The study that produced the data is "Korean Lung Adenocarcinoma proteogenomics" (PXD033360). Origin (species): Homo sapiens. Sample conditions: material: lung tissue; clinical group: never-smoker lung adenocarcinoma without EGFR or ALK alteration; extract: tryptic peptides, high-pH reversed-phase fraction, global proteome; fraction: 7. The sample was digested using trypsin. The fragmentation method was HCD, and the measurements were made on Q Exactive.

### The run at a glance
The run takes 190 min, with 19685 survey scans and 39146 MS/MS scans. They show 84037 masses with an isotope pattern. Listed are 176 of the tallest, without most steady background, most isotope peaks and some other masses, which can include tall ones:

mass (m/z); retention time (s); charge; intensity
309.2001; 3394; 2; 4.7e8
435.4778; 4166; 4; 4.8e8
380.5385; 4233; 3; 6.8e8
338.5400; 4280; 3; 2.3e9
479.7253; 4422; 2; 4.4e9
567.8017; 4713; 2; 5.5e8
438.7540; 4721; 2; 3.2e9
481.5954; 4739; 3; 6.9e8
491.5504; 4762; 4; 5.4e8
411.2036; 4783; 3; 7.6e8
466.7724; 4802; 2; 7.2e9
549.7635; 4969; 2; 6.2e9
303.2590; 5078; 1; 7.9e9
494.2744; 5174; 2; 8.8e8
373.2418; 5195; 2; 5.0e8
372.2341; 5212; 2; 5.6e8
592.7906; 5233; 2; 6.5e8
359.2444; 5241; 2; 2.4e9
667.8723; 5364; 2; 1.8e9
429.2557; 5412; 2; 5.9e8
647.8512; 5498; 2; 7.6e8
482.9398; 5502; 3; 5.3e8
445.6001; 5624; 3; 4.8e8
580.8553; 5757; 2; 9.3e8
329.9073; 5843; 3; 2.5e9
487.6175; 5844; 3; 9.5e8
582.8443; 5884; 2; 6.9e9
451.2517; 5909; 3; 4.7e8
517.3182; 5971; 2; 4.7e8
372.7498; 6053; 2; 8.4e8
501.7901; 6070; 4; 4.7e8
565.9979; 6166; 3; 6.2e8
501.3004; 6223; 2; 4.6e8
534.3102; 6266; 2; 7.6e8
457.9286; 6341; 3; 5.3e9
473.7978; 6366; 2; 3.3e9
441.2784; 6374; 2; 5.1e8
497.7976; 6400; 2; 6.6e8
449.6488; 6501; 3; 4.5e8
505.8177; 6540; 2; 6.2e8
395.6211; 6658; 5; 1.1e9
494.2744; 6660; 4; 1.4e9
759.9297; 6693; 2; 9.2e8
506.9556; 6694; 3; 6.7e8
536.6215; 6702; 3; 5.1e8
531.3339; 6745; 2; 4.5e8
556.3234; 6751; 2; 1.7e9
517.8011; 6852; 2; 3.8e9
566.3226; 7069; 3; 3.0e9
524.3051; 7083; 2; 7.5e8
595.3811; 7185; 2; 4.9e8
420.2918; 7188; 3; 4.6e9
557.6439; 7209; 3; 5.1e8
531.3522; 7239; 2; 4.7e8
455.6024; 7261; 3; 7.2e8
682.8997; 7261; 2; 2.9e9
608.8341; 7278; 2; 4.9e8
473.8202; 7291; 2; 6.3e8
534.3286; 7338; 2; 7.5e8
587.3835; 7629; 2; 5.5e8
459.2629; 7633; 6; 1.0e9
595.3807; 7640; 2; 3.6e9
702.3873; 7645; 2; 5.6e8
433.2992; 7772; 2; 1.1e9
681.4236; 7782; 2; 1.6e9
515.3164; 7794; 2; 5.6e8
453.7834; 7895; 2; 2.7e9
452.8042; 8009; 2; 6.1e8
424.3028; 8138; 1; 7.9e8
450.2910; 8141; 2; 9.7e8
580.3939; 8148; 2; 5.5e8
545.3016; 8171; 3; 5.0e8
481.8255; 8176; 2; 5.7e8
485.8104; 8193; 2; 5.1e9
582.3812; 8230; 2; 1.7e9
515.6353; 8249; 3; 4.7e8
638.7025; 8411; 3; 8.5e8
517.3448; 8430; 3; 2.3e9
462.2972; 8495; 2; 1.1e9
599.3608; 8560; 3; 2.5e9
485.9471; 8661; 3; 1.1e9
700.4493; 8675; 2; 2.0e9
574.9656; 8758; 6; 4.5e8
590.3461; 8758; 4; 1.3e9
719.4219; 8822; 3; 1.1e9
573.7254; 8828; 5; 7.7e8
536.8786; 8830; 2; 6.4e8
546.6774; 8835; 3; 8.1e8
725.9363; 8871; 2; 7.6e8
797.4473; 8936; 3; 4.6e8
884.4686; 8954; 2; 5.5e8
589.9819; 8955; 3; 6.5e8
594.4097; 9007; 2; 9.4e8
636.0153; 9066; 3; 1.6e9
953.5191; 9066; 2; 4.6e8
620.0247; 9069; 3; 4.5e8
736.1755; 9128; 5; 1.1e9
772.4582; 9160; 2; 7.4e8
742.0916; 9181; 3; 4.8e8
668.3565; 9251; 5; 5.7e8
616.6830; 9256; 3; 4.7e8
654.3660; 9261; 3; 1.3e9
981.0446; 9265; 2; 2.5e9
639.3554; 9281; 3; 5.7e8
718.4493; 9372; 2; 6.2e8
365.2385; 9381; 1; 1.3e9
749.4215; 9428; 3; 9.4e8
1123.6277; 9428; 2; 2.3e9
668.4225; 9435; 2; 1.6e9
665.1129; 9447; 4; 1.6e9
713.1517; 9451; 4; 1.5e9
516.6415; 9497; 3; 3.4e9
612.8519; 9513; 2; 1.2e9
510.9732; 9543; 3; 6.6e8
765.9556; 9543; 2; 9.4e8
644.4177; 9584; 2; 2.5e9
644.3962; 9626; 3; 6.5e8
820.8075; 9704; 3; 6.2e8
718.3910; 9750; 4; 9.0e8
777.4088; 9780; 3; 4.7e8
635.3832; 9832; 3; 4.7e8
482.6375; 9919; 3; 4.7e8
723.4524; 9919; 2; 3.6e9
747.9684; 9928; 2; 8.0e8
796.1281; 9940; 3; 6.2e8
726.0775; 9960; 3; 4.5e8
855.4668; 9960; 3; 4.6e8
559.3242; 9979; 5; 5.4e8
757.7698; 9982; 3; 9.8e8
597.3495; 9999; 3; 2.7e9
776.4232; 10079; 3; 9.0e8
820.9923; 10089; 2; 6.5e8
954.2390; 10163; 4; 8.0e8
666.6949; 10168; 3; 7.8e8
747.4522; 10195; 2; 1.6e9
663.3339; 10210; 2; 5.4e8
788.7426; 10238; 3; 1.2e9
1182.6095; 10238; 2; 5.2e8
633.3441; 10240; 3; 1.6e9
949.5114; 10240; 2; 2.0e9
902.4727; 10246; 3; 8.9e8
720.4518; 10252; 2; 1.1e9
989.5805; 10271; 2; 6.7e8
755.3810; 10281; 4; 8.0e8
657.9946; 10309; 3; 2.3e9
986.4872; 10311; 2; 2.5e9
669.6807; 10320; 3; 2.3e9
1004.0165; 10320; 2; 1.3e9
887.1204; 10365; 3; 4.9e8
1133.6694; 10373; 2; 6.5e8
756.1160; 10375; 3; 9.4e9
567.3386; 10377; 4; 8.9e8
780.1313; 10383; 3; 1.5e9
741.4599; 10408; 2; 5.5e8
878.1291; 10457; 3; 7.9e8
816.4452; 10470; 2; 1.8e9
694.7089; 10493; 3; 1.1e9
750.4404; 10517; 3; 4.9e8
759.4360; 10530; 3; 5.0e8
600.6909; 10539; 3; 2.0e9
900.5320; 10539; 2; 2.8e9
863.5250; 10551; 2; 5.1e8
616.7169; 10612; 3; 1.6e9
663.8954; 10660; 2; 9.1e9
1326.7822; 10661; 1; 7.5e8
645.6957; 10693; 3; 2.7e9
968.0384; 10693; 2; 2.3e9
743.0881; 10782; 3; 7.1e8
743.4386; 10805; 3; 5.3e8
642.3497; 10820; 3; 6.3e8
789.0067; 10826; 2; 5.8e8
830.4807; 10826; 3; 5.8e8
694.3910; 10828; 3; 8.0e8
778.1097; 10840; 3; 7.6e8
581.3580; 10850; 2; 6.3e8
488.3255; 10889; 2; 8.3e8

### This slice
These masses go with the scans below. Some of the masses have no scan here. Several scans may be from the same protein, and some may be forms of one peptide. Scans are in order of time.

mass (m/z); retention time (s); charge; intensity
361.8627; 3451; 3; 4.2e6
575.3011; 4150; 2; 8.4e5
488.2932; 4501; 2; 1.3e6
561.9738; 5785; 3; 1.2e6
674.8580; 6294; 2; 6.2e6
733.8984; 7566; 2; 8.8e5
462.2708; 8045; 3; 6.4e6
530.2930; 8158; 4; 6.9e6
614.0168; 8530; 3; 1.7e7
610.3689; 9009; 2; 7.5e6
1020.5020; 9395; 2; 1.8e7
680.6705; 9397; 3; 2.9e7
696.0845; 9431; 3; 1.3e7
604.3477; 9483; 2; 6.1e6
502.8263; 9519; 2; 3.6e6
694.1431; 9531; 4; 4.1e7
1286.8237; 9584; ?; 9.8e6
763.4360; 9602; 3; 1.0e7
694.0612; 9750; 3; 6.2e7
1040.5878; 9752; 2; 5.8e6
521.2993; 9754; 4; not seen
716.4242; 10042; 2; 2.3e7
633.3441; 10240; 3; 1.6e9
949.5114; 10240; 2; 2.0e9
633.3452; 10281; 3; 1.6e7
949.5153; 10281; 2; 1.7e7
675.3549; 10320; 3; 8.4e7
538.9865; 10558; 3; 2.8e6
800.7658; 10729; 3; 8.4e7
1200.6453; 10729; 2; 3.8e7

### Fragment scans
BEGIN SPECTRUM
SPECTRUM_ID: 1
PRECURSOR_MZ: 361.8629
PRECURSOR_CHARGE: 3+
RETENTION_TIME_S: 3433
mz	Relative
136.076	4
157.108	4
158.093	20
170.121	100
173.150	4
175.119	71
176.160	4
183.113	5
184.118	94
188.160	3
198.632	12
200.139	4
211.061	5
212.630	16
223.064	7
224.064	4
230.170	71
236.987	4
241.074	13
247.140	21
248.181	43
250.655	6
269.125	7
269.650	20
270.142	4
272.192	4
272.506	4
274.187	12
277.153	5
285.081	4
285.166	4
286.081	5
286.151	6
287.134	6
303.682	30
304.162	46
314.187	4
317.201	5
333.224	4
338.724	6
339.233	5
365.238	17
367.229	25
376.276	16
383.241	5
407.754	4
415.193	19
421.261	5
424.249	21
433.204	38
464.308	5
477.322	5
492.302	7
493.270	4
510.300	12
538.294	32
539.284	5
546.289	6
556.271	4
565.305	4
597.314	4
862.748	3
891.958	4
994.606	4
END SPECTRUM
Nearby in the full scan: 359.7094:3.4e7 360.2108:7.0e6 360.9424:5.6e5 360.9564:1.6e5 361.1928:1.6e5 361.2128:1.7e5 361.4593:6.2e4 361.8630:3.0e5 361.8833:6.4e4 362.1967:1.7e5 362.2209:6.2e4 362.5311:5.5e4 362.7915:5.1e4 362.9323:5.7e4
Assigned peaks: 175.119 y1 | 304.162 y2 | 433.204 y3 | 546.289 y4 | 367.229 b1 | 184.118 b1 2+ | 424.249 b2 | 212.630 b2 2+ | 538.294 b3 | 269.650 b3 2+ | 157.108 y1-H2O | 158.093 y1-NH3 | 286.151 y2-H2O | 287.134 y2-NH3 | 415.193 y3-H2O | 339.233 a1 | 510.300 a3 | 230.170 whole tag
Best hit: (tmt)-HGNIEER (99%)
From: Liprin-alpha-1 (PPFIA1, Q13136) (or a close relative)

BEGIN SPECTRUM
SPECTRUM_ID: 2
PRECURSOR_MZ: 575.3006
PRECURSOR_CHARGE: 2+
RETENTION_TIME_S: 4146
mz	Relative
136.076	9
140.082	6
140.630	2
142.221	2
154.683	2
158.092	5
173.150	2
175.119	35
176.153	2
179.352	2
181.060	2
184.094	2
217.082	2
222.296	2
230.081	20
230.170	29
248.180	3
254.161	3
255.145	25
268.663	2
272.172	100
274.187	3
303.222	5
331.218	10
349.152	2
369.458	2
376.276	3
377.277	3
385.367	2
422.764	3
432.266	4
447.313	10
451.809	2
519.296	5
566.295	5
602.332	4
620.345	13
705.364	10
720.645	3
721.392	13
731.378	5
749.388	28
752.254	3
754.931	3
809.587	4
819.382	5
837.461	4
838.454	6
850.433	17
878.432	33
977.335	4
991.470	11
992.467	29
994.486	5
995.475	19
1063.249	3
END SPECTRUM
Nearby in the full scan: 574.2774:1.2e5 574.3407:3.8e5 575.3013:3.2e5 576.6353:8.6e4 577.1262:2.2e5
Assigned peaks: 175.119 y1 | 272.172 y2 | 819.382 y7 | 331.218 b1 | 432.266 b2 | 519.296 b3 | 620.345 b4 | 749.388 b5 | 878.432 b6 | 158.092 y1-NH3 | 254.161 y2-H2O | 255.145 y2-NH3 | 602.332 b4-H2O | 731.378 b5-H2O | 303.222 a1 | 721.392 a5 | 850.433 a6 | 566.295 p-H2O 2+ | 230.170 whole tag
Best hit: (tmt)-TTSTEEPR (99%)
From: Intermembrane lipid transfer protein VPS13D (VPS13D, Q5THJ4)

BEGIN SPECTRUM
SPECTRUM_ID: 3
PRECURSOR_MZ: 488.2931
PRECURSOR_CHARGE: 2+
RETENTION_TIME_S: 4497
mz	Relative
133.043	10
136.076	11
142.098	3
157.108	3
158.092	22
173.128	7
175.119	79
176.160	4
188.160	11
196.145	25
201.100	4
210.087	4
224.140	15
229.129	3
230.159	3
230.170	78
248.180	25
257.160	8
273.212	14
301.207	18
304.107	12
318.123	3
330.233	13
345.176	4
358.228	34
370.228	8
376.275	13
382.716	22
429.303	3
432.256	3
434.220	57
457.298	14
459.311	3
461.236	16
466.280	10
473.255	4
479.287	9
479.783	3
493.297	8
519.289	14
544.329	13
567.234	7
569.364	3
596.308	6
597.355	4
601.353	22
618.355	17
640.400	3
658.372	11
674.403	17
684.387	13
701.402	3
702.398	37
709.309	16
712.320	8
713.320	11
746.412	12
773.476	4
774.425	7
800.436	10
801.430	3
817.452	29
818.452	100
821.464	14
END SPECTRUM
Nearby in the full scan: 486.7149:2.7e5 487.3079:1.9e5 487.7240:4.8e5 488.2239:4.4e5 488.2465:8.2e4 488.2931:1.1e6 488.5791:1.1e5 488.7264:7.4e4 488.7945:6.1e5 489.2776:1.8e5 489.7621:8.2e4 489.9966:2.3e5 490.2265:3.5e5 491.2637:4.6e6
Assigned peaks: 175.119 y1 | 432.256 y4 | 519.289 y5 | 618.355 y6 | 358.228 b1 | 457.298 b2 | 544.329 b3 | 601.353 b4 | 702.398 b5 | 157.108 y1-H2O | 158.092 y1-NH3 | 257.160 y2-NH3 | 684.387 b5-H2O | 330.233 a1 | 429.303 a2 | 674.403 a5 | 479.287 p-H2O 2+ | 479.783 p-NH3 2+ | 345.176 int VSGT | 230.170 whole tag
Best hit: (tmt)-QVSGTVR (99%)
From: Protein FAM83E (FAM83E, Q2M2I3)

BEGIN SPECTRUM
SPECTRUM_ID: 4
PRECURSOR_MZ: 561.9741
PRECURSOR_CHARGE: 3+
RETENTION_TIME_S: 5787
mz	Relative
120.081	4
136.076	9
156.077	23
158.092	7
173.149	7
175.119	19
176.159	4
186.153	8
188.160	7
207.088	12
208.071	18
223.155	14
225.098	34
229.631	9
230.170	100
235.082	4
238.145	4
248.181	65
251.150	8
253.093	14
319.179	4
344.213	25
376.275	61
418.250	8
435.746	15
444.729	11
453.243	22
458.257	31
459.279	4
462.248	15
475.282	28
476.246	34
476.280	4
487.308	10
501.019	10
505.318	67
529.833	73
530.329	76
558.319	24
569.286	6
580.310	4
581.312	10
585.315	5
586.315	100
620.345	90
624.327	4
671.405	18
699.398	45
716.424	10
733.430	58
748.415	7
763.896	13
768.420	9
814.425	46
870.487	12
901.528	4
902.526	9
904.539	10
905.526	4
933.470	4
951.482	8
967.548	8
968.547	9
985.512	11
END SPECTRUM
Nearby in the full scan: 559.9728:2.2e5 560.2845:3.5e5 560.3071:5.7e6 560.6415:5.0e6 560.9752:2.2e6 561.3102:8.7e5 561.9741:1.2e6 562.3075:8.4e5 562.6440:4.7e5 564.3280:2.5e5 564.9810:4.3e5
Assigned peaks: 376.275 y1 | 505.318 y2 | 620.345 y3 | 733.430 y4 | 870.487 y5 | 435.746 y5 2+ | 985.512 y6 | 344.213 b1 | 458.257 b2 | 586.315 b3 | 699.398 b4 | 814.425 b5 | 951.482 b6 | 476.246 b6 2+ | 487.308 y2-H2O | 569.286 b3-NH3 | 933.470 b6-H2O | 558.319 a3 | 671.405 a4 | 223.155 int HI-CO | 225.098 int DH-CO | 251.150 int HI | 253.093 int DH | 230.170 whole tag
Best hit: (tmt)-NNQIDHIDEK(tmt) (99%)
From: Lumican (LUM, P51884)

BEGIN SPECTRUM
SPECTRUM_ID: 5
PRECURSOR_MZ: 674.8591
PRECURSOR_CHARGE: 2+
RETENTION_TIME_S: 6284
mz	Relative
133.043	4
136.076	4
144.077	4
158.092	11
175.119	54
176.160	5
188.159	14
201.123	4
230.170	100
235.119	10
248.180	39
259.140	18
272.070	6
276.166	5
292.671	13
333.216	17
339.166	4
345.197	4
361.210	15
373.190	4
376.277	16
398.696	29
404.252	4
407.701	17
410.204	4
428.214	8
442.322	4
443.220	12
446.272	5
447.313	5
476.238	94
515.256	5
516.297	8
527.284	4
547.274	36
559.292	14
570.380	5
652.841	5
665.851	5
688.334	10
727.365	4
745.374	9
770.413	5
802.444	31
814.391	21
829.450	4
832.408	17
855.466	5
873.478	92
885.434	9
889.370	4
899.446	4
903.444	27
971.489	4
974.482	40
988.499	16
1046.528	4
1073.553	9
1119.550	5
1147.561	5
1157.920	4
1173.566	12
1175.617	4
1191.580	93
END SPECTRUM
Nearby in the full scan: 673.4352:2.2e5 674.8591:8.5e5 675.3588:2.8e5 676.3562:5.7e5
Assigned peaks: 175.119 y1 | 276.166 y2 | 446.272 y4 | 802.444 y8 | 873.478 y9 | 988.499 y10 | 361.210 b1 | 476.238 b2 | 547.274 b3 | 745.374 b5 | 832.408 b6 | 903.444 b7 | 974.482 b8 | 1073.553 b9 | 158.092 y1-NH3 | 259.140 y2-NH3 | 855.466 y9-H2O | 727.365 b5-H2O | 814.391 b6-H2O | 885.434 b7-H2O | 333.216 a1 | 665.851 p-H2O 2+ | 201.123 int VT | 428.214 int PTSAA | 527.284 int PTSAAV | 230.170 whole tag
Best hit: (tmt)-MDAPTSAAVTR (99%)
From: Aldo-keto reductase family 7 member A3 (AKR7A3, O95154) (or a close relative)

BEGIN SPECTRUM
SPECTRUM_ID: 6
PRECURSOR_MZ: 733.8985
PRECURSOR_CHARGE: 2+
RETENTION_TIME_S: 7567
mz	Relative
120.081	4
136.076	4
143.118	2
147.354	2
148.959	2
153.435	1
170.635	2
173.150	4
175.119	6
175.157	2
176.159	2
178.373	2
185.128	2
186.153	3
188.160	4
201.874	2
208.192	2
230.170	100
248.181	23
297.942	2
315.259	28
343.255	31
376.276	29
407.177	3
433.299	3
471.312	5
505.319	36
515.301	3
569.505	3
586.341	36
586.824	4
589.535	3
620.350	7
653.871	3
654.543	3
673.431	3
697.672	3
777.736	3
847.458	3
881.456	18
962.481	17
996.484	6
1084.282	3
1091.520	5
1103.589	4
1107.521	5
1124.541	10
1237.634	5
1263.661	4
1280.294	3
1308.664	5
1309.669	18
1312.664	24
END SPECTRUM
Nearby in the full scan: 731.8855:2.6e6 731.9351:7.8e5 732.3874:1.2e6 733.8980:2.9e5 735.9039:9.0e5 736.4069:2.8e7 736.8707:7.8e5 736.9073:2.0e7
Assigned peaks: 376.276 y1 | 505.319 y2 | 620.350 y3 | 881.456 y5 | 996.484 y6 | 1124.541 y7 | 343.255 b1 | 471.312 b2 | 586.341 b3 | 847.458 b5 | 962.481 b6 | 1091.520 b7 | 1107.521 y7-NH3 | 315.259 a1 | 120.081 immonium F | 230.170 whole tag
Best hit: (tmt)-IQDFNDEK(tmt) (99%)
From: Intermembrane lipid transfer protein VPS13D (VPS13D, Q5THJ4)

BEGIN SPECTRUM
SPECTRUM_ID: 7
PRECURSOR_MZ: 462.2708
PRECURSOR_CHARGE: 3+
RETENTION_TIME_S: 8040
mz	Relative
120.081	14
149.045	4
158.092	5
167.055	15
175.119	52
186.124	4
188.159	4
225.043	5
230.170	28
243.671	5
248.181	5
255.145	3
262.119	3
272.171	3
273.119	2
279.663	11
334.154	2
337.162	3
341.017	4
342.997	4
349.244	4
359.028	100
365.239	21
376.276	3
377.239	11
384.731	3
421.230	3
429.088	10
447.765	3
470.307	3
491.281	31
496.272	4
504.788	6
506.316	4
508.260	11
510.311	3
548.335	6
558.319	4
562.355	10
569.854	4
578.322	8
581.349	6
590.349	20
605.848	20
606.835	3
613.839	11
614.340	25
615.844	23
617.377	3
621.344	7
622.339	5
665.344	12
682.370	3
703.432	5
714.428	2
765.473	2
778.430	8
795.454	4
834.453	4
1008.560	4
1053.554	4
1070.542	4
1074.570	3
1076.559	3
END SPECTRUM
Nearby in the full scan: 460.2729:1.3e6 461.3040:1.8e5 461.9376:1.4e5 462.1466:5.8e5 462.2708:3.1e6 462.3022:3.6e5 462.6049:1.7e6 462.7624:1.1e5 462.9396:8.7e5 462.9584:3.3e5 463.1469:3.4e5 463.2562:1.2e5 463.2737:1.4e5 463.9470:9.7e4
Assigned peaks: 175.119 y1 | 795.454 y6 | 447.765 y7 2+ | 1008.560 y8 | 504.788 y8 2+ | 377.239 b1 | 491.281 b2 | 590.349 b3 | 605.848 b8 2+ | 158.092 y1-NH3 | 778.430 y6-NH3 | 496.272 y8-NH3 2+ | 349.244 a1 | 562.355 a3 | 120.081 immonium F | 230.170 whole tag
Best hit: (tmt)-FNVHLQLER (50%) / (tmt)-FNVLHQLER (10%) / other (40%)
From: Intermembrane lipid transfer protein VPS13D (VPS13D, Q5THJ4), if the peptide is right

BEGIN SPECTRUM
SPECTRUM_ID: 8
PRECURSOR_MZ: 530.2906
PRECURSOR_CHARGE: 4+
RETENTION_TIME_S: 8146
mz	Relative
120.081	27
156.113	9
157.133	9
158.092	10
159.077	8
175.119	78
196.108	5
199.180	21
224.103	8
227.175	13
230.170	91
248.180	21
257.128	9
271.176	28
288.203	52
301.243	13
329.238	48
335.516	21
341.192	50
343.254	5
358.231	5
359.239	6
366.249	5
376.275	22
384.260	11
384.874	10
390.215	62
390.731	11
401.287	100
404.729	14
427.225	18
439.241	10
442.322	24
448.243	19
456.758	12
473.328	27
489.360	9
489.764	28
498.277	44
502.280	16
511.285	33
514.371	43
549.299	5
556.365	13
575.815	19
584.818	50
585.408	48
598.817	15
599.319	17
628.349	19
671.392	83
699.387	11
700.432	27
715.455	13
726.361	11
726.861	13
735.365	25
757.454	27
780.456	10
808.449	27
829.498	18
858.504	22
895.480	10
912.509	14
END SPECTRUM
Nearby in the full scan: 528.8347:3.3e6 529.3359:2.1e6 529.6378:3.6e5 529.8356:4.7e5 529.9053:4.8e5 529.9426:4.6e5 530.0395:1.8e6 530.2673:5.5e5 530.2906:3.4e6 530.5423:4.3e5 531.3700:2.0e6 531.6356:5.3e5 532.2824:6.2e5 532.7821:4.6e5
Assigned peaks: 175.119 y1 | 288.203 y2 | 401.287 y3 | 514.371 y4 | 585.408 y5 | 700.432 y6 | 757.454 y7 | 858.504 y8 | 329.238 b1 | 442.322 b2 | 556.365 b3 | 671.392 b4 | 808.449 b5 | 404.729 b5 2+ | 895.480 b6 | 448.243 b6 2+ | 158.092 y1-NH3 | 271.176 y2-NH3 | 384.260 y3-NH3 | 439.241 b6-H2O 2+ | 301.243 a1 | 780.456 a5 | 159.077 int TG | 199.180 int LL-CO | 227.175 int LL | 120.081 immonium F | 230.170 whole tag
Best hit: (tmt)-VLNDHSM(ox)AFTGDALLIR (90%)
From: Persulfide dioxygenase ETHE1, mitochondrial (ETHE1, O95571)

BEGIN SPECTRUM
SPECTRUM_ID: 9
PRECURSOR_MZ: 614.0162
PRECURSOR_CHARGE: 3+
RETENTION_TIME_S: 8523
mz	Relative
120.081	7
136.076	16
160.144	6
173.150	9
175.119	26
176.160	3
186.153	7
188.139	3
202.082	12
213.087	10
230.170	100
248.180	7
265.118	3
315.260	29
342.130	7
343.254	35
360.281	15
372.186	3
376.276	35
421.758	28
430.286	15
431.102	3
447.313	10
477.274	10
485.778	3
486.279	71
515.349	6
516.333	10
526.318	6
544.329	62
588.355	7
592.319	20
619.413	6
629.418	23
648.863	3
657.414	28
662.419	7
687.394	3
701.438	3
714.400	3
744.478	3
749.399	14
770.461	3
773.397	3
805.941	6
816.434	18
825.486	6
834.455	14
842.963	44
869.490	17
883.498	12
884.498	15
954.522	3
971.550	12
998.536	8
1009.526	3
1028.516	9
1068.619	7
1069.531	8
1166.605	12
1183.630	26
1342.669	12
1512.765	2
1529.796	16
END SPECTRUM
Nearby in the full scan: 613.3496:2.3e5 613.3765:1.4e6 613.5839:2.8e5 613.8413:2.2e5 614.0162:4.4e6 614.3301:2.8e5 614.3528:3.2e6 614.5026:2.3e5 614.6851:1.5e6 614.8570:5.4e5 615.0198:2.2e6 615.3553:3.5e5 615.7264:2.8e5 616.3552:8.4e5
Assigned peaks: 175.119 y1 | 421.758 y4 2+ | 971.550 y5 | 486.279 y5 2+ | 1183.630 y7 | 592.319 y7 2+ | 648.863 y8 2+ | 749.399 y10 2+ | 343.254 b1 | 430.286 b2 | 544.329 b3 | 657.414 b4 | 869.490 b6 | 998.536 b7 | 515.349 y2-NH3 | 662.419 y3-NH3 | 825.486 y4-NH3 | 954.522 y5-NH3 | 477.274 y5-H2O 2+ | 1166.605 y7-NH3 | 526.318 b3-H2O | 315.260 a1 | 516.333 a3 | 629.418 a4 | 202.082 int SN | 213.087 int PD | 342.130 int PDE | 120.081 immonium F | 136.076 immonium Y | 230.170 whole tag
Best hit: (tmt)-ISNIPDEYFK(tmt)R (99%)
From: Lumican (LUM, P51884)

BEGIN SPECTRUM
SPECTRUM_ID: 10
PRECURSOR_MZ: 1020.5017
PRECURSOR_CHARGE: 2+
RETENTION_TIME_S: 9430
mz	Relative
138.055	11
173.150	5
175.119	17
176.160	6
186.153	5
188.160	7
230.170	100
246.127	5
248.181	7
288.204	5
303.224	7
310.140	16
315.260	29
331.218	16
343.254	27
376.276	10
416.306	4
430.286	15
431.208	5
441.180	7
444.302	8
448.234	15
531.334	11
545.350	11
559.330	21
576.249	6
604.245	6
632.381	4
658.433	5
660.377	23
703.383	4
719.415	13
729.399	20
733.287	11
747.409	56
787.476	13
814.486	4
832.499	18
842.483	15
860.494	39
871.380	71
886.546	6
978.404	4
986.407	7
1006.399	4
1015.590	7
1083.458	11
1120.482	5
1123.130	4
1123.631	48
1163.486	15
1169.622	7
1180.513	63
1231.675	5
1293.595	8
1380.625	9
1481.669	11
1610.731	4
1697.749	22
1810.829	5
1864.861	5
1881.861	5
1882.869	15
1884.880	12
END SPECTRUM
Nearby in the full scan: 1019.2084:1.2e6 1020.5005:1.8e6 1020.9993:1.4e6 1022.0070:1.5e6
Assigned peaks: 175.119 y1 | 288.204 y2 | 448.234 y3 | 871.380 y6 | 986.407 y7 | 1083.458 y8 | 1180.513 y9 | 1293.595 y10 | 1380.625 y11 | 1481.669 y12 | 1610.731 y13 | 1697.749 y14 | 343.254 b1 | 430.286 b2 | 559.330 b3 | 660.377 b4 | 747.409 b5 | 860.494 b6 | 1169.622 b9 | 431.208 y3-NH3 | 1163.486 y9-NH3 | 729.399 b5-H2O | 842.483 b6-H2O | 315.260 a1 | 531.334 a3 | 632.381 a4 | 719.415 a5 | 832.499 a6 | 310.140 int PPD | 441.180 int PPDM | 604.245 int PPDMY | 733.287 int PPDMYE | 230.170 whole tag
Best hit: (tmt)-ISETSLPPDMYEC(cam)LR (99%)
From: Lumican (LUM, P51884)

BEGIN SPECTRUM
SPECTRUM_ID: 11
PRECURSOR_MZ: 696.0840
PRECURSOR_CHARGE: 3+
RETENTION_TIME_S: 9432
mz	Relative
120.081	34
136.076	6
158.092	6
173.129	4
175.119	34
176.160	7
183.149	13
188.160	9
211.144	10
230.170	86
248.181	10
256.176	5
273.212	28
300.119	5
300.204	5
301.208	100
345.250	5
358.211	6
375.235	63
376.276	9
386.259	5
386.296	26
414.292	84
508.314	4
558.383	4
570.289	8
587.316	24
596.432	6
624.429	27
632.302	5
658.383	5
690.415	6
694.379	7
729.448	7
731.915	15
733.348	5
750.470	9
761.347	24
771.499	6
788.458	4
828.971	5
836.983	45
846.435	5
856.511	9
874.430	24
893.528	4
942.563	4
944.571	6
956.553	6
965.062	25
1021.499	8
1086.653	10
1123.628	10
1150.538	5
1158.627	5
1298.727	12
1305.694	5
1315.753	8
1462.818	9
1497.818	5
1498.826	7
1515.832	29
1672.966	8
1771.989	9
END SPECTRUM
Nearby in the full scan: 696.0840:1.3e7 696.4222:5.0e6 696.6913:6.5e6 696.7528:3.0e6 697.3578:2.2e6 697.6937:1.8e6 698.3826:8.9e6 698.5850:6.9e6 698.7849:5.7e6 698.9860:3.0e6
Assigned peaks: 175.119 y1 | 375.235 y3 | 587.316 y5 | 944.571 y6 | 1315.753 y10 | 658.383 y10 2+ | 1462.818 y11 | 731.915 y11 2+ | 788.458 y12 2+ | 1672.966 y13 | 836.983 y13 2+ | 893.528 y14 2+ | 301.208 b1 | 414.292 b2 | 624.429 b4 | 771.499 b5 | 942.563 b7 | 750.470 b10 2+ | 856.511 b12 2+ | 158.092 y1-NH3 | 358.211 y3-NH3 | 570.289 y5-NH3 | 1298.727 y10-NH3 | 273.212 a1 | 386.296 a2 | 596.432 a4 | 690.415 p-NH3 3+ | 183.149 int IP-CO | 211.144 int IP | 300.119 int PDS | 558.383 int SLK(tmt) | 120.081 immonium F | 230.170 whole tag
Best hit: (tmt)-AIPLFGNSLK(tmt)PDSLR (99%)
From: Aldo-keto reductase family 7 member A3 (AKR7A3, O95154)

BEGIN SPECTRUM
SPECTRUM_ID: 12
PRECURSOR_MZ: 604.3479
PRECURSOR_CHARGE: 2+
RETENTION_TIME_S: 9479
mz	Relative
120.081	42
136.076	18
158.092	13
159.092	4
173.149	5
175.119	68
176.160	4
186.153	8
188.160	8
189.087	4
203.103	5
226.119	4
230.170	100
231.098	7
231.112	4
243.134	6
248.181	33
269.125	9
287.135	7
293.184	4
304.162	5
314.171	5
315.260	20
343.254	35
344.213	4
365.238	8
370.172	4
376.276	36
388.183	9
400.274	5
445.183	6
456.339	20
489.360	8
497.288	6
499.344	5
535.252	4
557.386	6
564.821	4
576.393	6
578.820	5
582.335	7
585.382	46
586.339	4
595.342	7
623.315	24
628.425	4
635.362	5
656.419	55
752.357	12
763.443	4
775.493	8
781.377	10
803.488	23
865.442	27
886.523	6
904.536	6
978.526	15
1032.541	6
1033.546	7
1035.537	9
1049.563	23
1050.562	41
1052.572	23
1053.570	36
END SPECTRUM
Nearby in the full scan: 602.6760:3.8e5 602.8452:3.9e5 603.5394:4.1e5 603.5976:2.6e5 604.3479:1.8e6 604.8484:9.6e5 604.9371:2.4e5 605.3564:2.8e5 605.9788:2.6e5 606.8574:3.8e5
Assigned peaks: 175.119 y1 | 304.162 y2 | 623.315 y5 | 752.357 y6 | 865.442 y7 | 343.254 b1 | 456.339 b2 | 585.382 b3 | 656.419 b4 | 803.488 b5 | 904.536 b6 | 158.092 y1-NH3 | 287.135 y2-NH3 | 388.183 y3-NH3 | 535.252 y4-NH3 | 886.523 b6-H2O | 315.260 a1 | 557.386 a3 | 628.425 a4 | 775.493 a5 | 595.342 p-H2O 2+ | 203.103 int TE-CO | 231.098 int TE | 243.134 int LE | 314.171 int LEA | 120.081 immonium F | 230.170 whole tag
Best hit: (tmt)-LLEAFTER (99%)
From: Golgi-specific brefeldin A-resistance guanine nucleotide exchange factor 1 (GBF1, Q92538)

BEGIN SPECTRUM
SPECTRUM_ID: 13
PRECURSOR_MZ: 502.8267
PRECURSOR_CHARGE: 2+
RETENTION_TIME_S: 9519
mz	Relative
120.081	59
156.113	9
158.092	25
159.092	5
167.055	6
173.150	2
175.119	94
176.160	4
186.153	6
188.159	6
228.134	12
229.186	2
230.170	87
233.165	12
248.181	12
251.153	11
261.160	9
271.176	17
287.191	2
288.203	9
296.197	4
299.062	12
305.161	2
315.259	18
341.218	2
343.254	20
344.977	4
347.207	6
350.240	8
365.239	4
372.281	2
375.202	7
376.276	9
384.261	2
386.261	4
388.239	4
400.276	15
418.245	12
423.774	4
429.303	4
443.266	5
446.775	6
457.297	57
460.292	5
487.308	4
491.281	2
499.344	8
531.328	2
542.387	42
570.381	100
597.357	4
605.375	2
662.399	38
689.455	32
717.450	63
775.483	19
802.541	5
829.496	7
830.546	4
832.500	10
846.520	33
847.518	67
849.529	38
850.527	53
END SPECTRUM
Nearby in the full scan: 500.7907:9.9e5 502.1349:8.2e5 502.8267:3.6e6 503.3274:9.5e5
Assigned peaks: 175.119 y1 | 288.203 y2 | 605.375 y5 | 662.399 y6 | 343.254 b1 | 400.276 b2 | 457.297 b3 | 570.381 b4 | 717.450 b5 | 158.092 y1-NH3 | 271.176 y2-NH3 | 418.245 y3-NH3 | 531.328 y4-NH3 | 315.259 a1 | 372.281 a2 | 429.303 a3 | 542.387 a4 | 689.455 a5 | 228.134 int GGL | 233.165 int LF-CO | 261.160 int LF | 375.202 int GGLF | 120.081 immonium F | 230.170 whole tag
Best hit: (tmt)-LGGLFLR (75%) / (tmt)-IGGLFIR (5%) / other (20%)
From: Intermembrane lipid transfer protein VPS13D (VPS13D, Q5THJ4) (or a close relative), if the peptide is right

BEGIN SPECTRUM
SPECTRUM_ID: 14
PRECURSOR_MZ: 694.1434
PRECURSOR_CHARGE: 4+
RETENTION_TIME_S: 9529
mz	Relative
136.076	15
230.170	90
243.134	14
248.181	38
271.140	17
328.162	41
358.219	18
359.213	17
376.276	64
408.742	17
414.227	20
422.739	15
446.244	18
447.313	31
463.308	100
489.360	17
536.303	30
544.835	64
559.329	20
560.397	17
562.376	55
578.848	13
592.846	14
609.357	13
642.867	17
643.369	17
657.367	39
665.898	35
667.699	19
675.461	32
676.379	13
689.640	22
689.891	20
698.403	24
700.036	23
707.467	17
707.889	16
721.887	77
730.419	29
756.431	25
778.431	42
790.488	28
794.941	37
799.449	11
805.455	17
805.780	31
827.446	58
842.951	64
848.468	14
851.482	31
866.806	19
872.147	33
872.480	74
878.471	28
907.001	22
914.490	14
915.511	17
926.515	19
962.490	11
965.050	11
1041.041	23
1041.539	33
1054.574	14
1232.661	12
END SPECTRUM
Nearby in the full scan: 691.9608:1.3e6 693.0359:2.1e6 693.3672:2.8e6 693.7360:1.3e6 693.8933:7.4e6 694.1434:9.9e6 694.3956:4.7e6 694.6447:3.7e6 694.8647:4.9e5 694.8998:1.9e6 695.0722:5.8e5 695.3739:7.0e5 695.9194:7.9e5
Assigned peaks: 376.276 y1 | 463.308 y2 | 562.376 y3 | 675.461 y4 | 790.488 y5 | 544.835 y8 2+ | 609.357 y9 2+ | 665.898 y10 2+ | 730.419 y11 2+ | 794.941 y12 2+ | 851.482 y13 2+ | 915.511 y14 2+ | 965.050 y15 2+ | 805.455 y19 3+ | 359.213 b1 | 446.244 b2 | 559.329 b3 | 358.219 b4 2+ | 422.739 b5 2+ | 536.303 b7 2+ | 592.846 b8 2+ | 657.367 b9 2+ | 721.887 b10 2+ | 778.431 b11 2+ | 842.951 b12 2+ | 878.471 b13 2+ | 700.036 b16 3+ | 907.001 y14-NH3 2+ | 698.403 b4-NH3 | 827.446 b5-NH3 | 414.227 b5-NH3 2+ | 926.515 b6-NH3 | 1054.574 b7-NH3 | 1041.041 b16-NH3 2+ | 689.640 p-NH3 4+ | 243.134 int LE | 230.170 whole tag | 689.891 p-NH3 4+ M+1 | 1041.539 b16-NH3 2+ M+1
Best hit: (tmt)-ESLREVQLEELEAARDLVSK(tmt) selected as M+1 (99%)
From: Galactokinase (GALK1, P51570)

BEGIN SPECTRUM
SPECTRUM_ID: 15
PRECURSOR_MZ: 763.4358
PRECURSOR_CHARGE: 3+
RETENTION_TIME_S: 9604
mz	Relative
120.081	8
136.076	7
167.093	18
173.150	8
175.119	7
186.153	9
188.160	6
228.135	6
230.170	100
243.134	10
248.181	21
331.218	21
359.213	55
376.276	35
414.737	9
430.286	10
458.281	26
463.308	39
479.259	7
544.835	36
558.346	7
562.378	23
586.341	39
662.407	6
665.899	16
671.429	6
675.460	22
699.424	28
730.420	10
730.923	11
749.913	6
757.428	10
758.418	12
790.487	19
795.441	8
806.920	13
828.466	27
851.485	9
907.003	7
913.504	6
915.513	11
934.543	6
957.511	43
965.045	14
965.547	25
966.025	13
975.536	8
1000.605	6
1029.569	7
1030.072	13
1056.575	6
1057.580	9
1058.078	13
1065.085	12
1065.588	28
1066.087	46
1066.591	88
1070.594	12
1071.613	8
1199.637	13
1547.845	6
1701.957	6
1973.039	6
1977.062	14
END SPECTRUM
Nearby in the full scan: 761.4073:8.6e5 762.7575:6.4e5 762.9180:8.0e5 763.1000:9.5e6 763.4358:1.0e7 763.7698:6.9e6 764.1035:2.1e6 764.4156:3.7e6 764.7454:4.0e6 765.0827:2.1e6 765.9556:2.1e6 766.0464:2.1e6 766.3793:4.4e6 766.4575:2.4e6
Assigned peaks: 376.276 y1 | 463.308 y2 | 562.378 y3 | 675.460 y4 | 790.487 y5 | 544.835 y8 2+ | 665.899 y10 2+ | 730.420 y11 2+ | 1701.957 y13 | 851.485 y13 2+ | 915.513 y14 2+ | 965.045 y15 2+ | 359.213 b1 | 458.281 b2 | 586.341 b3 | 699.424 b4 | 828.466 b5 | 957.511 b6 | 1070.594 b7 | 1199.637 b8 | 806.920 b12 2+ | 1000.605 y7-NH3 | 907.003 y14-NH3 2+ | 331.218 a1 | 430.286 a2 | 558.346 a3 | 671.429 a4 | 757.428 p-NH3 3+ | 228.135 int VQ | 243.134 int LE | 230.170 whole tag | 730.923 y11 2+ M+1 | 965.547 y15 2+ M+1
Best hit: (tmt)-EVQLEELEAARDLVSK(tmt) selected as M+1 (99%)
From: Galactokinase (GALK1, P51570)

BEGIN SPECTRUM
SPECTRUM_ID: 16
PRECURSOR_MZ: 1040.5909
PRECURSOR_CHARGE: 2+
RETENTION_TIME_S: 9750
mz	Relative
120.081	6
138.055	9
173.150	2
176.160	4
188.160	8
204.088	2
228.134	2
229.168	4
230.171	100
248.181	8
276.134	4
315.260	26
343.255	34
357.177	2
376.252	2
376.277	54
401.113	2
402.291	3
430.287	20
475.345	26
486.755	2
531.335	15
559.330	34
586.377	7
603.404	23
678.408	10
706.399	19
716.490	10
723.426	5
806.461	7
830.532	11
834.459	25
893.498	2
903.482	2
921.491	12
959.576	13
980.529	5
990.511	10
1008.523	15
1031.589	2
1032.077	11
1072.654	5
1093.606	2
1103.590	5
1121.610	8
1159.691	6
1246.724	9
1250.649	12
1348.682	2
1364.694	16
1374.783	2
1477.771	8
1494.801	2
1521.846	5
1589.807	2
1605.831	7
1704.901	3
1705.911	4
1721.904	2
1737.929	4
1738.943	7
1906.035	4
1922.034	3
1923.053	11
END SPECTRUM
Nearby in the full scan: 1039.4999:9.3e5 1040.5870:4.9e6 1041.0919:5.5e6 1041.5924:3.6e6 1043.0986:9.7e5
Assigned peaks: 376.277 y1 | 475.345 y2 | 603.404 y3 | 716.490 y4 | 830.532 y5 | 959.576 y6 | 1072.654 y7 | 1159.691 y8 | 1246.724 y9 | 1374.783 y10 | 1521.846 y11 | 1737.929 y13 | 343.255 b1 | 430.287 b2 | 559.330 b3 | 706.399 b4 | 834.459 b5 | 921.491 b6 | 1008.523 b7 | 1121.610 b8 | 1250.649 b9 | 1364.694 b10 | 1477.771 b11 | 1605.831 b12 | 1704.901 b13 | 586.377 y3-NH3 | 903.482 b6-H2O | 990.511 b7-H2O | 1103.590 b8-H2O | 315.260 a1 | 402.291 a2 | 531.335 a3 | 678.408 a4 | 806.461 a5 | 893.498 a6 | 980.529 a7 | 1093.606 a8 | 1031.589 p-H2O 2+ | 1032.077 p-NH3 2+ | 228.134 int NL | 276.134 int FQ | 357.177 int IEN | 120.081 immonium F | 230.171 whole tag | 1705.911 b13 M+1 | 1738.943 y13 M+1
Best hit: (tmt)-ISEFQSSIENLQVK(tmt) (99%)
From: Guanine nucleotide exchange factor VAV2 (VAV2, P52735)

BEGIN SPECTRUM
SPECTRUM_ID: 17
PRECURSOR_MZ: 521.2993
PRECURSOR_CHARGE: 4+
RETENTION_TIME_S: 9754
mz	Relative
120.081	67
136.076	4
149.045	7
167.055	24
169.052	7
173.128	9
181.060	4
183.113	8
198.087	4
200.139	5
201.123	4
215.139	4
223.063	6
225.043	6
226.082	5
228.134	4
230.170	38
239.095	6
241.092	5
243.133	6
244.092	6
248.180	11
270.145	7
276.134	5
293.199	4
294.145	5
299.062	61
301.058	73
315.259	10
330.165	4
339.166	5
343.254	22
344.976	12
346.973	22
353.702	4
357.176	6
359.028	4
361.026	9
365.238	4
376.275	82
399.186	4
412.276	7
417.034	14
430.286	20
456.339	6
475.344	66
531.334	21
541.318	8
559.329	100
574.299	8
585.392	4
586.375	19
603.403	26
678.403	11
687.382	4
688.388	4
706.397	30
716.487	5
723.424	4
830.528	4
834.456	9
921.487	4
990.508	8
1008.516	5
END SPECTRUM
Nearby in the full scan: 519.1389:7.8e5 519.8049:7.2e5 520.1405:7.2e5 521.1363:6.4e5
Assigned peaks: 376.275 y1 | 475.344 y2 | 603.403 y3 | 716.487 y4 | 830.528 y5 | 343.254 b1 | 430.286 b2 | 559.329 b3 | 706.397 b4 | 834.456 b5 | 921.487 b6 | 1008.516 b7 | 585.392 y3-H2O | 586.375 y3-NH3 | 412.276 b2-H2O | 541.318 b3-H2O | 688.388 b4-H2O | 990.508 b7-H2O | 315.259 a1 | 531.334 a3 | 678.403 a4 | 173.128 int SI-CO | 183.113 int SI-H2O | 200.139 int NL-CO | 201.123 int SI | 215.139 int IE-CO | 226.082 int EN-H2O | 228.134 int NL | 243.133 int IE | 244.092 int EN | 276.134 int FQ | 330.165 int SIE | 339.166 int IEN-H2O | 357.176 int IEN | 120.081 immonium F | 230.170 whole tag
Best hit: (tmt)-ISEFQSSIENLQVK(tmt) selected as M+2 (99%)
From: Guanine nucleotide exchange factor VAV2 (VAV2, P52735)

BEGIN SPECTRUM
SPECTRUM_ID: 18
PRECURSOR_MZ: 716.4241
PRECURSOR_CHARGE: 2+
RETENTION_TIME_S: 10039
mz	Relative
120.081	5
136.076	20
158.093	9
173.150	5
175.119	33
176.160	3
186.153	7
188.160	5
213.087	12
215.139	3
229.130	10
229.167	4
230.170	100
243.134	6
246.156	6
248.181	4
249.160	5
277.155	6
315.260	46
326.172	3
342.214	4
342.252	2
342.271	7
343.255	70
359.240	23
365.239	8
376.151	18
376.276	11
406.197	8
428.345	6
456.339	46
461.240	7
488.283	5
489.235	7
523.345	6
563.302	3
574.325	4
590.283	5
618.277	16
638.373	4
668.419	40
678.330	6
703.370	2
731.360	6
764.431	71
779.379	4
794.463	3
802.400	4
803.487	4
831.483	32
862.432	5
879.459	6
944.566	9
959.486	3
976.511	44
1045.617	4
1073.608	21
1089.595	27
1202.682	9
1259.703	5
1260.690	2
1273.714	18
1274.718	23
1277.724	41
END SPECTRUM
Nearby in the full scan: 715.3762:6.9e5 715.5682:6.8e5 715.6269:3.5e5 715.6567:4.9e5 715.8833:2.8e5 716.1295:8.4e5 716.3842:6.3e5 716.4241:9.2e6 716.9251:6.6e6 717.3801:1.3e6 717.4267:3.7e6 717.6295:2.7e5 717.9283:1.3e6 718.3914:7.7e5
Assigned peaks: 175.119 y1 | 246.156 y2 | 359.240 y3 | 488.283 y4 | 764.431 y6 | 879.459 y7 | 976.511 y8 | 1089.595 y9 | 343.255 b1 | 456.339 b2 | 668.419 b4 | 831.483 b5 | 944.566 b6 | 1073.608 b7 | 158.093 y1-NH3 | 229.130 y2-NH3 | 342.214 y3-NH3 | 862.432 y7-NH3 | 959.486 y8-NH3 | 315.260 a1 | 428.345 a2 | 803.487 a5 | 1045.617 a7 | 213.087 int PD | 215.139 int LE-CO | 243.134 int LE | 249.160 int YL-CO | 277.155 int YL | 326.172 int LPD | 376.151 int PDY | 406.197 int YLE | 489.235 int LPDY | 618.277 int PDYLE | 731.360 int PDYLEI | 136.076 immonium Y | 230.170 whole tag
Best hit: (tmt)-ILPDYLEIAR (99%)
From: Ubiquitin carboxyl-terminal hydrolase 5 (USP5, P45974)

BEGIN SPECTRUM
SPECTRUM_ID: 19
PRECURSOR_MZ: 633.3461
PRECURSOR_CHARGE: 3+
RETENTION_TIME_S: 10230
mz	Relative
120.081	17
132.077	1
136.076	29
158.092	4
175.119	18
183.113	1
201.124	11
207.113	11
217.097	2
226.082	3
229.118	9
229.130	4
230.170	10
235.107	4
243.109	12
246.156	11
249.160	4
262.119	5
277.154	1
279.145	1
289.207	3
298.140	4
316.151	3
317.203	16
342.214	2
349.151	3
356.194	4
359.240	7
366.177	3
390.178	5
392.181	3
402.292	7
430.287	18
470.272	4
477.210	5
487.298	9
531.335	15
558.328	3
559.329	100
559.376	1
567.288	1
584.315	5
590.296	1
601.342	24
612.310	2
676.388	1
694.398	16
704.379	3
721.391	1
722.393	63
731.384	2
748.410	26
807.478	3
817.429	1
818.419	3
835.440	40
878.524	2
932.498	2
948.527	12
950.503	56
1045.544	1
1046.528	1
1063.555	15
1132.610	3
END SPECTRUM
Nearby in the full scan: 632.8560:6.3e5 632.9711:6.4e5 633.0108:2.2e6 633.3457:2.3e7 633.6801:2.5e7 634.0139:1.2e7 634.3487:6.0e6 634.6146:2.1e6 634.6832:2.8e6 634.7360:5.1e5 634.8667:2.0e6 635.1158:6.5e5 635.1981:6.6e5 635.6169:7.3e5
Assigned peaks: 175.119 y1 | 246.156 y2 | 359.240 y3 | 487.298 y4 | 601.342 y5 | 748.410 y6 | 835.440 y7 | 948.527 y8 | 1063.555 y9 | 317.203 b1 | 430.287 b2 | 559.329 b3 | 722.393 b4 | 950.503 b6 | 158.092 y1-NH3 | 229.130 y2-NH3 | 342.214 y3-NH3 | 470.272 y4-NH3 | 584.315 y5-NH3 | 731.384 y6-NH3 | 817.429 y7-H2O | 818.419 y7-NH3 | 1045.544 y9-H2O | 1046.528 y9-NH3 | 704.379 b4-H2O | 932.498 b6-H2O | 1132.610 b8-H2O | 289.207 a1 | 402.292 a2 | 531.335 a3 | 694.398 a4 | 183.113 int LS-H2O | 201.124 int LS | 207.113 int SF-CO | 217.097 int SF-H2O | 229.118 int LD | 235.107 int SF | 243.109 int NQ | 249.160 int YL-CO | 262.119 int FN | 277.154 int YL | 298.140 int DLS-H2O | 316.151 int DLS | 349.151 int SFN | 356.194 int NQI | 390.178 int FNQ | 392.181 int YLD | 477.210 int SFNQ | 120.081 immonium F | 136.076 immonium Y | 230.170 whole tag
Best hit: (tmt)-SLEYLDLSFNQIAR (99%)
From: Lumican (LUM, P51884)

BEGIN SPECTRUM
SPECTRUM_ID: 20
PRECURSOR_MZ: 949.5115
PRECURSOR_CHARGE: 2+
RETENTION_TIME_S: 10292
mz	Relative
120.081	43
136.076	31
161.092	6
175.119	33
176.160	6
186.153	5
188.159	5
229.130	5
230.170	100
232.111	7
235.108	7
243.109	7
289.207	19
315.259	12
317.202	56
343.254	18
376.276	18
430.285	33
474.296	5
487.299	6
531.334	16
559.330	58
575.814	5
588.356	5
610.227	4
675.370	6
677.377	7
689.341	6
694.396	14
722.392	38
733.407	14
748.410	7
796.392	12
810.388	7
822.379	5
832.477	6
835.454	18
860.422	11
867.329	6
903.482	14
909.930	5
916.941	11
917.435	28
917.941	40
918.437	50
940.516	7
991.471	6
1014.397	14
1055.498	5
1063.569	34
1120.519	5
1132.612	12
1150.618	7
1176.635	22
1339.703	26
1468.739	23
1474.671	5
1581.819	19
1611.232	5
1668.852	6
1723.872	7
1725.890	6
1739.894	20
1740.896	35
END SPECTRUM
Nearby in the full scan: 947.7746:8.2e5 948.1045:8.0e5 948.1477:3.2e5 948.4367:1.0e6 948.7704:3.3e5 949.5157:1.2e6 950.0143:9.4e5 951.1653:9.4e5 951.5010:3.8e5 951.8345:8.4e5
Same neutral mass as scan 19, at another charge. The peaks in common include that scan's b1, b2, b3, b4, y1, y4 and y6.
Assigned peaks: 175.119 y1 | 487.299 y4 | 748.410 y6 | 1176.635 y10 | 1339.703 y11 | 1468.739 y12 | 1581.819 y13 | 317.202 b1 | 430.285 b2 | 559.330 b3 | 722.392 b4 | 1150.618 b8 | 229.130 y2-NH3 | 1132.612 b8-H2O | 289.207 a1 | 531.334 a3 | 694.396 a4 | 940.516 p-H2O 2+ | 235.108 int SF | 243.109 int NQ | 120.081 immonium F | 136.076 immonium Y | 230.170 whole tag
Best hit: (tmt)-SLEYLDLSFNQIAR (99%)
From: Lumican (LUM, P51884)

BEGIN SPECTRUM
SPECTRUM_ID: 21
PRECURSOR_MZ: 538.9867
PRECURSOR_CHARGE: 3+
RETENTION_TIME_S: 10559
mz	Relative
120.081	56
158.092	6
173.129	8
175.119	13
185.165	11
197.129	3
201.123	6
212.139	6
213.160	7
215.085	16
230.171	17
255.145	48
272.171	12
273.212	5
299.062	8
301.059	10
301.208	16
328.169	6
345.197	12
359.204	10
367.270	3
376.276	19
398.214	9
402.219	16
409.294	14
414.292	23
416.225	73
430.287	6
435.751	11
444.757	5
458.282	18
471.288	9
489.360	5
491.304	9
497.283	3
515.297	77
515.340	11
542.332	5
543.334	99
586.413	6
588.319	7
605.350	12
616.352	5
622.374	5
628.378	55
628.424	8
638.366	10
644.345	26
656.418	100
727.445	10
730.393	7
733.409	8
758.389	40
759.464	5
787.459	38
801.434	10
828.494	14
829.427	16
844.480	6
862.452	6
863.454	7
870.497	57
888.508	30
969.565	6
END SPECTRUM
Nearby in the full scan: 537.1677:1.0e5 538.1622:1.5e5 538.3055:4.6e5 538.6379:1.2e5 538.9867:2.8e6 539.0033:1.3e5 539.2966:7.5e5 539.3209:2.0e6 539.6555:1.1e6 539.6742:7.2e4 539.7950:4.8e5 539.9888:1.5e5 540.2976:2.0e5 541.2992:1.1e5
Assigned peaks: 175.119 y1 | 272.171 y2 | 359.204 y3 | 416.225 y4 | 515.297 y5 | 628.378 y6 | 727.445 y7 | 828.494 y8 | 301.208 b1 | 414.292 b2 | 543.334 b3 | 656.418 b4 | 787.459 b5 | 888.508 b6 | 158.092 y1-NH3 | 255.145 y2-NH3 | 398.214 y4-H2O | 497.283 y5-H2O | 870.497 b6-H2O | 969.565 b7-H2O | 273.212 a1 | 515.340 a3 | 628.424 a4 | 759.464 a5 | 173.129 int TV-CO | 185.165 int VL-CO | 201.123 int TV | 213.160 int VL | 230.171 whole tag
Best hit: (tmt)-ALELMTVLVGSPR (99%)
From: Galactokinase (GALK1, P51570)

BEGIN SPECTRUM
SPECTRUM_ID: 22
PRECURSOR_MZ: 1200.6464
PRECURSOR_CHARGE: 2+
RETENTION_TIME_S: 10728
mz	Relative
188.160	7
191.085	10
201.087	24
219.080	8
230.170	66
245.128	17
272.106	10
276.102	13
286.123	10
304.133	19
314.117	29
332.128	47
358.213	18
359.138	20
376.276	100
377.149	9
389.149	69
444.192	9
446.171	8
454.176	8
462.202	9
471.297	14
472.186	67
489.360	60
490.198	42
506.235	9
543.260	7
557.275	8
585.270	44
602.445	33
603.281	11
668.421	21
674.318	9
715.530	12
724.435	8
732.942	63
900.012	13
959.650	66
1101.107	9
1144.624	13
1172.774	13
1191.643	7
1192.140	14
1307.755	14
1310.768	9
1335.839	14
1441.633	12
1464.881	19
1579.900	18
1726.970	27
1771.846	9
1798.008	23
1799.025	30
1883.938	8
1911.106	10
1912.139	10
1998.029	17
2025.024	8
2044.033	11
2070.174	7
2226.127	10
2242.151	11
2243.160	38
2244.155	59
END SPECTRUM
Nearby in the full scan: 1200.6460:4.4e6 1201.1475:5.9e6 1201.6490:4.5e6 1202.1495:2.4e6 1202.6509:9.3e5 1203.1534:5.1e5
Assigned peaks: 376.276 y1 | 489.360 y2 | 602.445 y3 | 715.530 y4 | 959.650 y6 | 1172.774 y8 | 1335.839 y9 | 668.421 y9 2+ | 1464.881 y10 | 732.942 y10 2+ | 1579.900 y11 | 1726.970 y12 | 1798.008 y13 | 1911.106 y14 | 201.087 b2 | 332.128 b3 | 389.149 b4 | 490.198 b5 | 603.281 b6 | 674.318 b7 | 1441.633 b13 | 2025.024 b18 | 724.435 y10-NH3 2+ | 314.117 b3-H2O | 472.186 b5-H2O | 585.270 b6-H2O | 304.133 a3 | 462.202 a5 | 1191.643 p-H2O 2+ | 1192.140 p-NH3 2+ | 191.085 int SM-CO | 219.080 int SM | 245.128 int PF | 276.102 int SMG | 358.213 int PFL | 377.149 int SMGT | 471.297 int PFLI | 506.235 int EYGR | 230.170 whole tag | 1799.025 y13 M+1
Best hit: (ac)-ASMGTLAFDEYGRPFLIIK(tmt) (99%)
From: T-complex protein 1 subunit epsilon (CCT5, P48643)

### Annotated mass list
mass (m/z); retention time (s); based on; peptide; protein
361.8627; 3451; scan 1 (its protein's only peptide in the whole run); (tmt)-HGNIEER; PPFIA1 (or a close relative) (rests on one peptide)
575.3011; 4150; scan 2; (tmt)-TTSTEEPR; VPS13D
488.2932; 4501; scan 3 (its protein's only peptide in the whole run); (tmt)-QVSGTVR; FAM83E (rests on one peptide)
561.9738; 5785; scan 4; (tmt)-NNQIDHIDEK(tmt); LUM
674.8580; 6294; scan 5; (tmt)-MDAPTSAAVTR; AKR7A3 (or a close relative)
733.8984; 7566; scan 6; (tmt)-IQDFNDEK(tmt); VPS13D
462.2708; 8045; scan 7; (tmt)-FNVHLQLER (uncertain); VPS13D, if the peptide is right
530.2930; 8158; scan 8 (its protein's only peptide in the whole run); (tmt)-VLNDHSM(ox)AFTGDALLIR; ETHE1 (rests on one peptide)
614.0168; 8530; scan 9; (tmt)-ISNIPDEYFK(tmt)R; LUM
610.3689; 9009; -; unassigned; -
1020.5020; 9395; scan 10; (tmt)-ISETSLPPDMYEC(cam)LR; LUM
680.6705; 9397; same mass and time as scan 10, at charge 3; (tmt)-ISETSLPPDMYEC(cam)LR; LUM
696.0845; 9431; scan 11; (tmt)-AIPLFGNSLK(tmt)PDSLR; AKR7A3
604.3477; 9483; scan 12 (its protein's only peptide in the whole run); (tmt)-LLEAFTER; GBF1 (rests on one peptide)
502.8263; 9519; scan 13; (tmt)-LGGLFLR (uncertain); VPS13D (or a close relative), if the peptide is right
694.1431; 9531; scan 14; (tmt)-ESLREVQLEELEAARDLVSK(tmt) selected as M+1; GALK1
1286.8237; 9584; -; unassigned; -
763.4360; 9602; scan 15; (tmt)-EVQLEELEAARDLVSK(tmt) selected as M+1; GALK1
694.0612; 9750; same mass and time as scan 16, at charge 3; (tmt)-ISEFQSSIENLQVK(tmt); VAV2
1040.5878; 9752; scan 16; (tmt)-ISEFQSSIENLQVK(tmt); VAV2
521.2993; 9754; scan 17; (tmt)-ISEFQSSIENLQVK(tmt) selected as M+2; VAV2
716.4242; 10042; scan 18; (tmt)-ILPDYLEIAR; USP5
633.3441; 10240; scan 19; (tmt)-SLEYLDLSFNQIAR; LUM
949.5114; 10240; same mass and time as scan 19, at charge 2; (tmt)-SLEYLDLSFNQIAR; LUM
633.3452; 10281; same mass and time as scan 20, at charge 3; (tmt)-SLEYLDLSFNQIAR; LUM
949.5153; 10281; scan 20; (tmt)-SLEYLDLSFNQIAR; LUM
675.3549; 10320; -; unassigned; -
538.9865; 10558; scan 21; (tmt)-ALELMTVLVGSPR; GALK1
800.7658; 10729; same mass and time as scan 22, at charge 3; (ac)-ASMGTLAFDEYGRPFLIIK(tmt); CCT5
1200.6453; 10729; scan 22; (ac)-ASMGTLAFDEYGRPFLIIK(tmt); CCT5

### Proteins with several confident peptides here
- Scans 2 and 6: 2 peptides of Intermembrane lipid transfer protein VPS13D (VPS13D, Q5THJ4). These scans cover residues 94-101 and 2091-2098 of its 4388 residues. Scans 7 and 13 may belong here too.
- Scans 4, 9, 10, 19 and 20: 4 peptides of Lumican (LUM, P51884). These scans cover residues 75-84, 185-198, 217-227 and 316-330 of its 338 residues.
- Scans 5 and 11: 2 peptides of Aldo-keto reductase family 7 member A3 (AKR7A3, O95154). These scans cover residues 23-33 and 78-92 of its 331 residues. 1 of the peptides could also come from a close relative.
- Scans 14, 15 and 21: 3 peptides of Galactokinase (GALK1, P51570). These scans cover residues 56-68 and 253-272 of its 392 residues.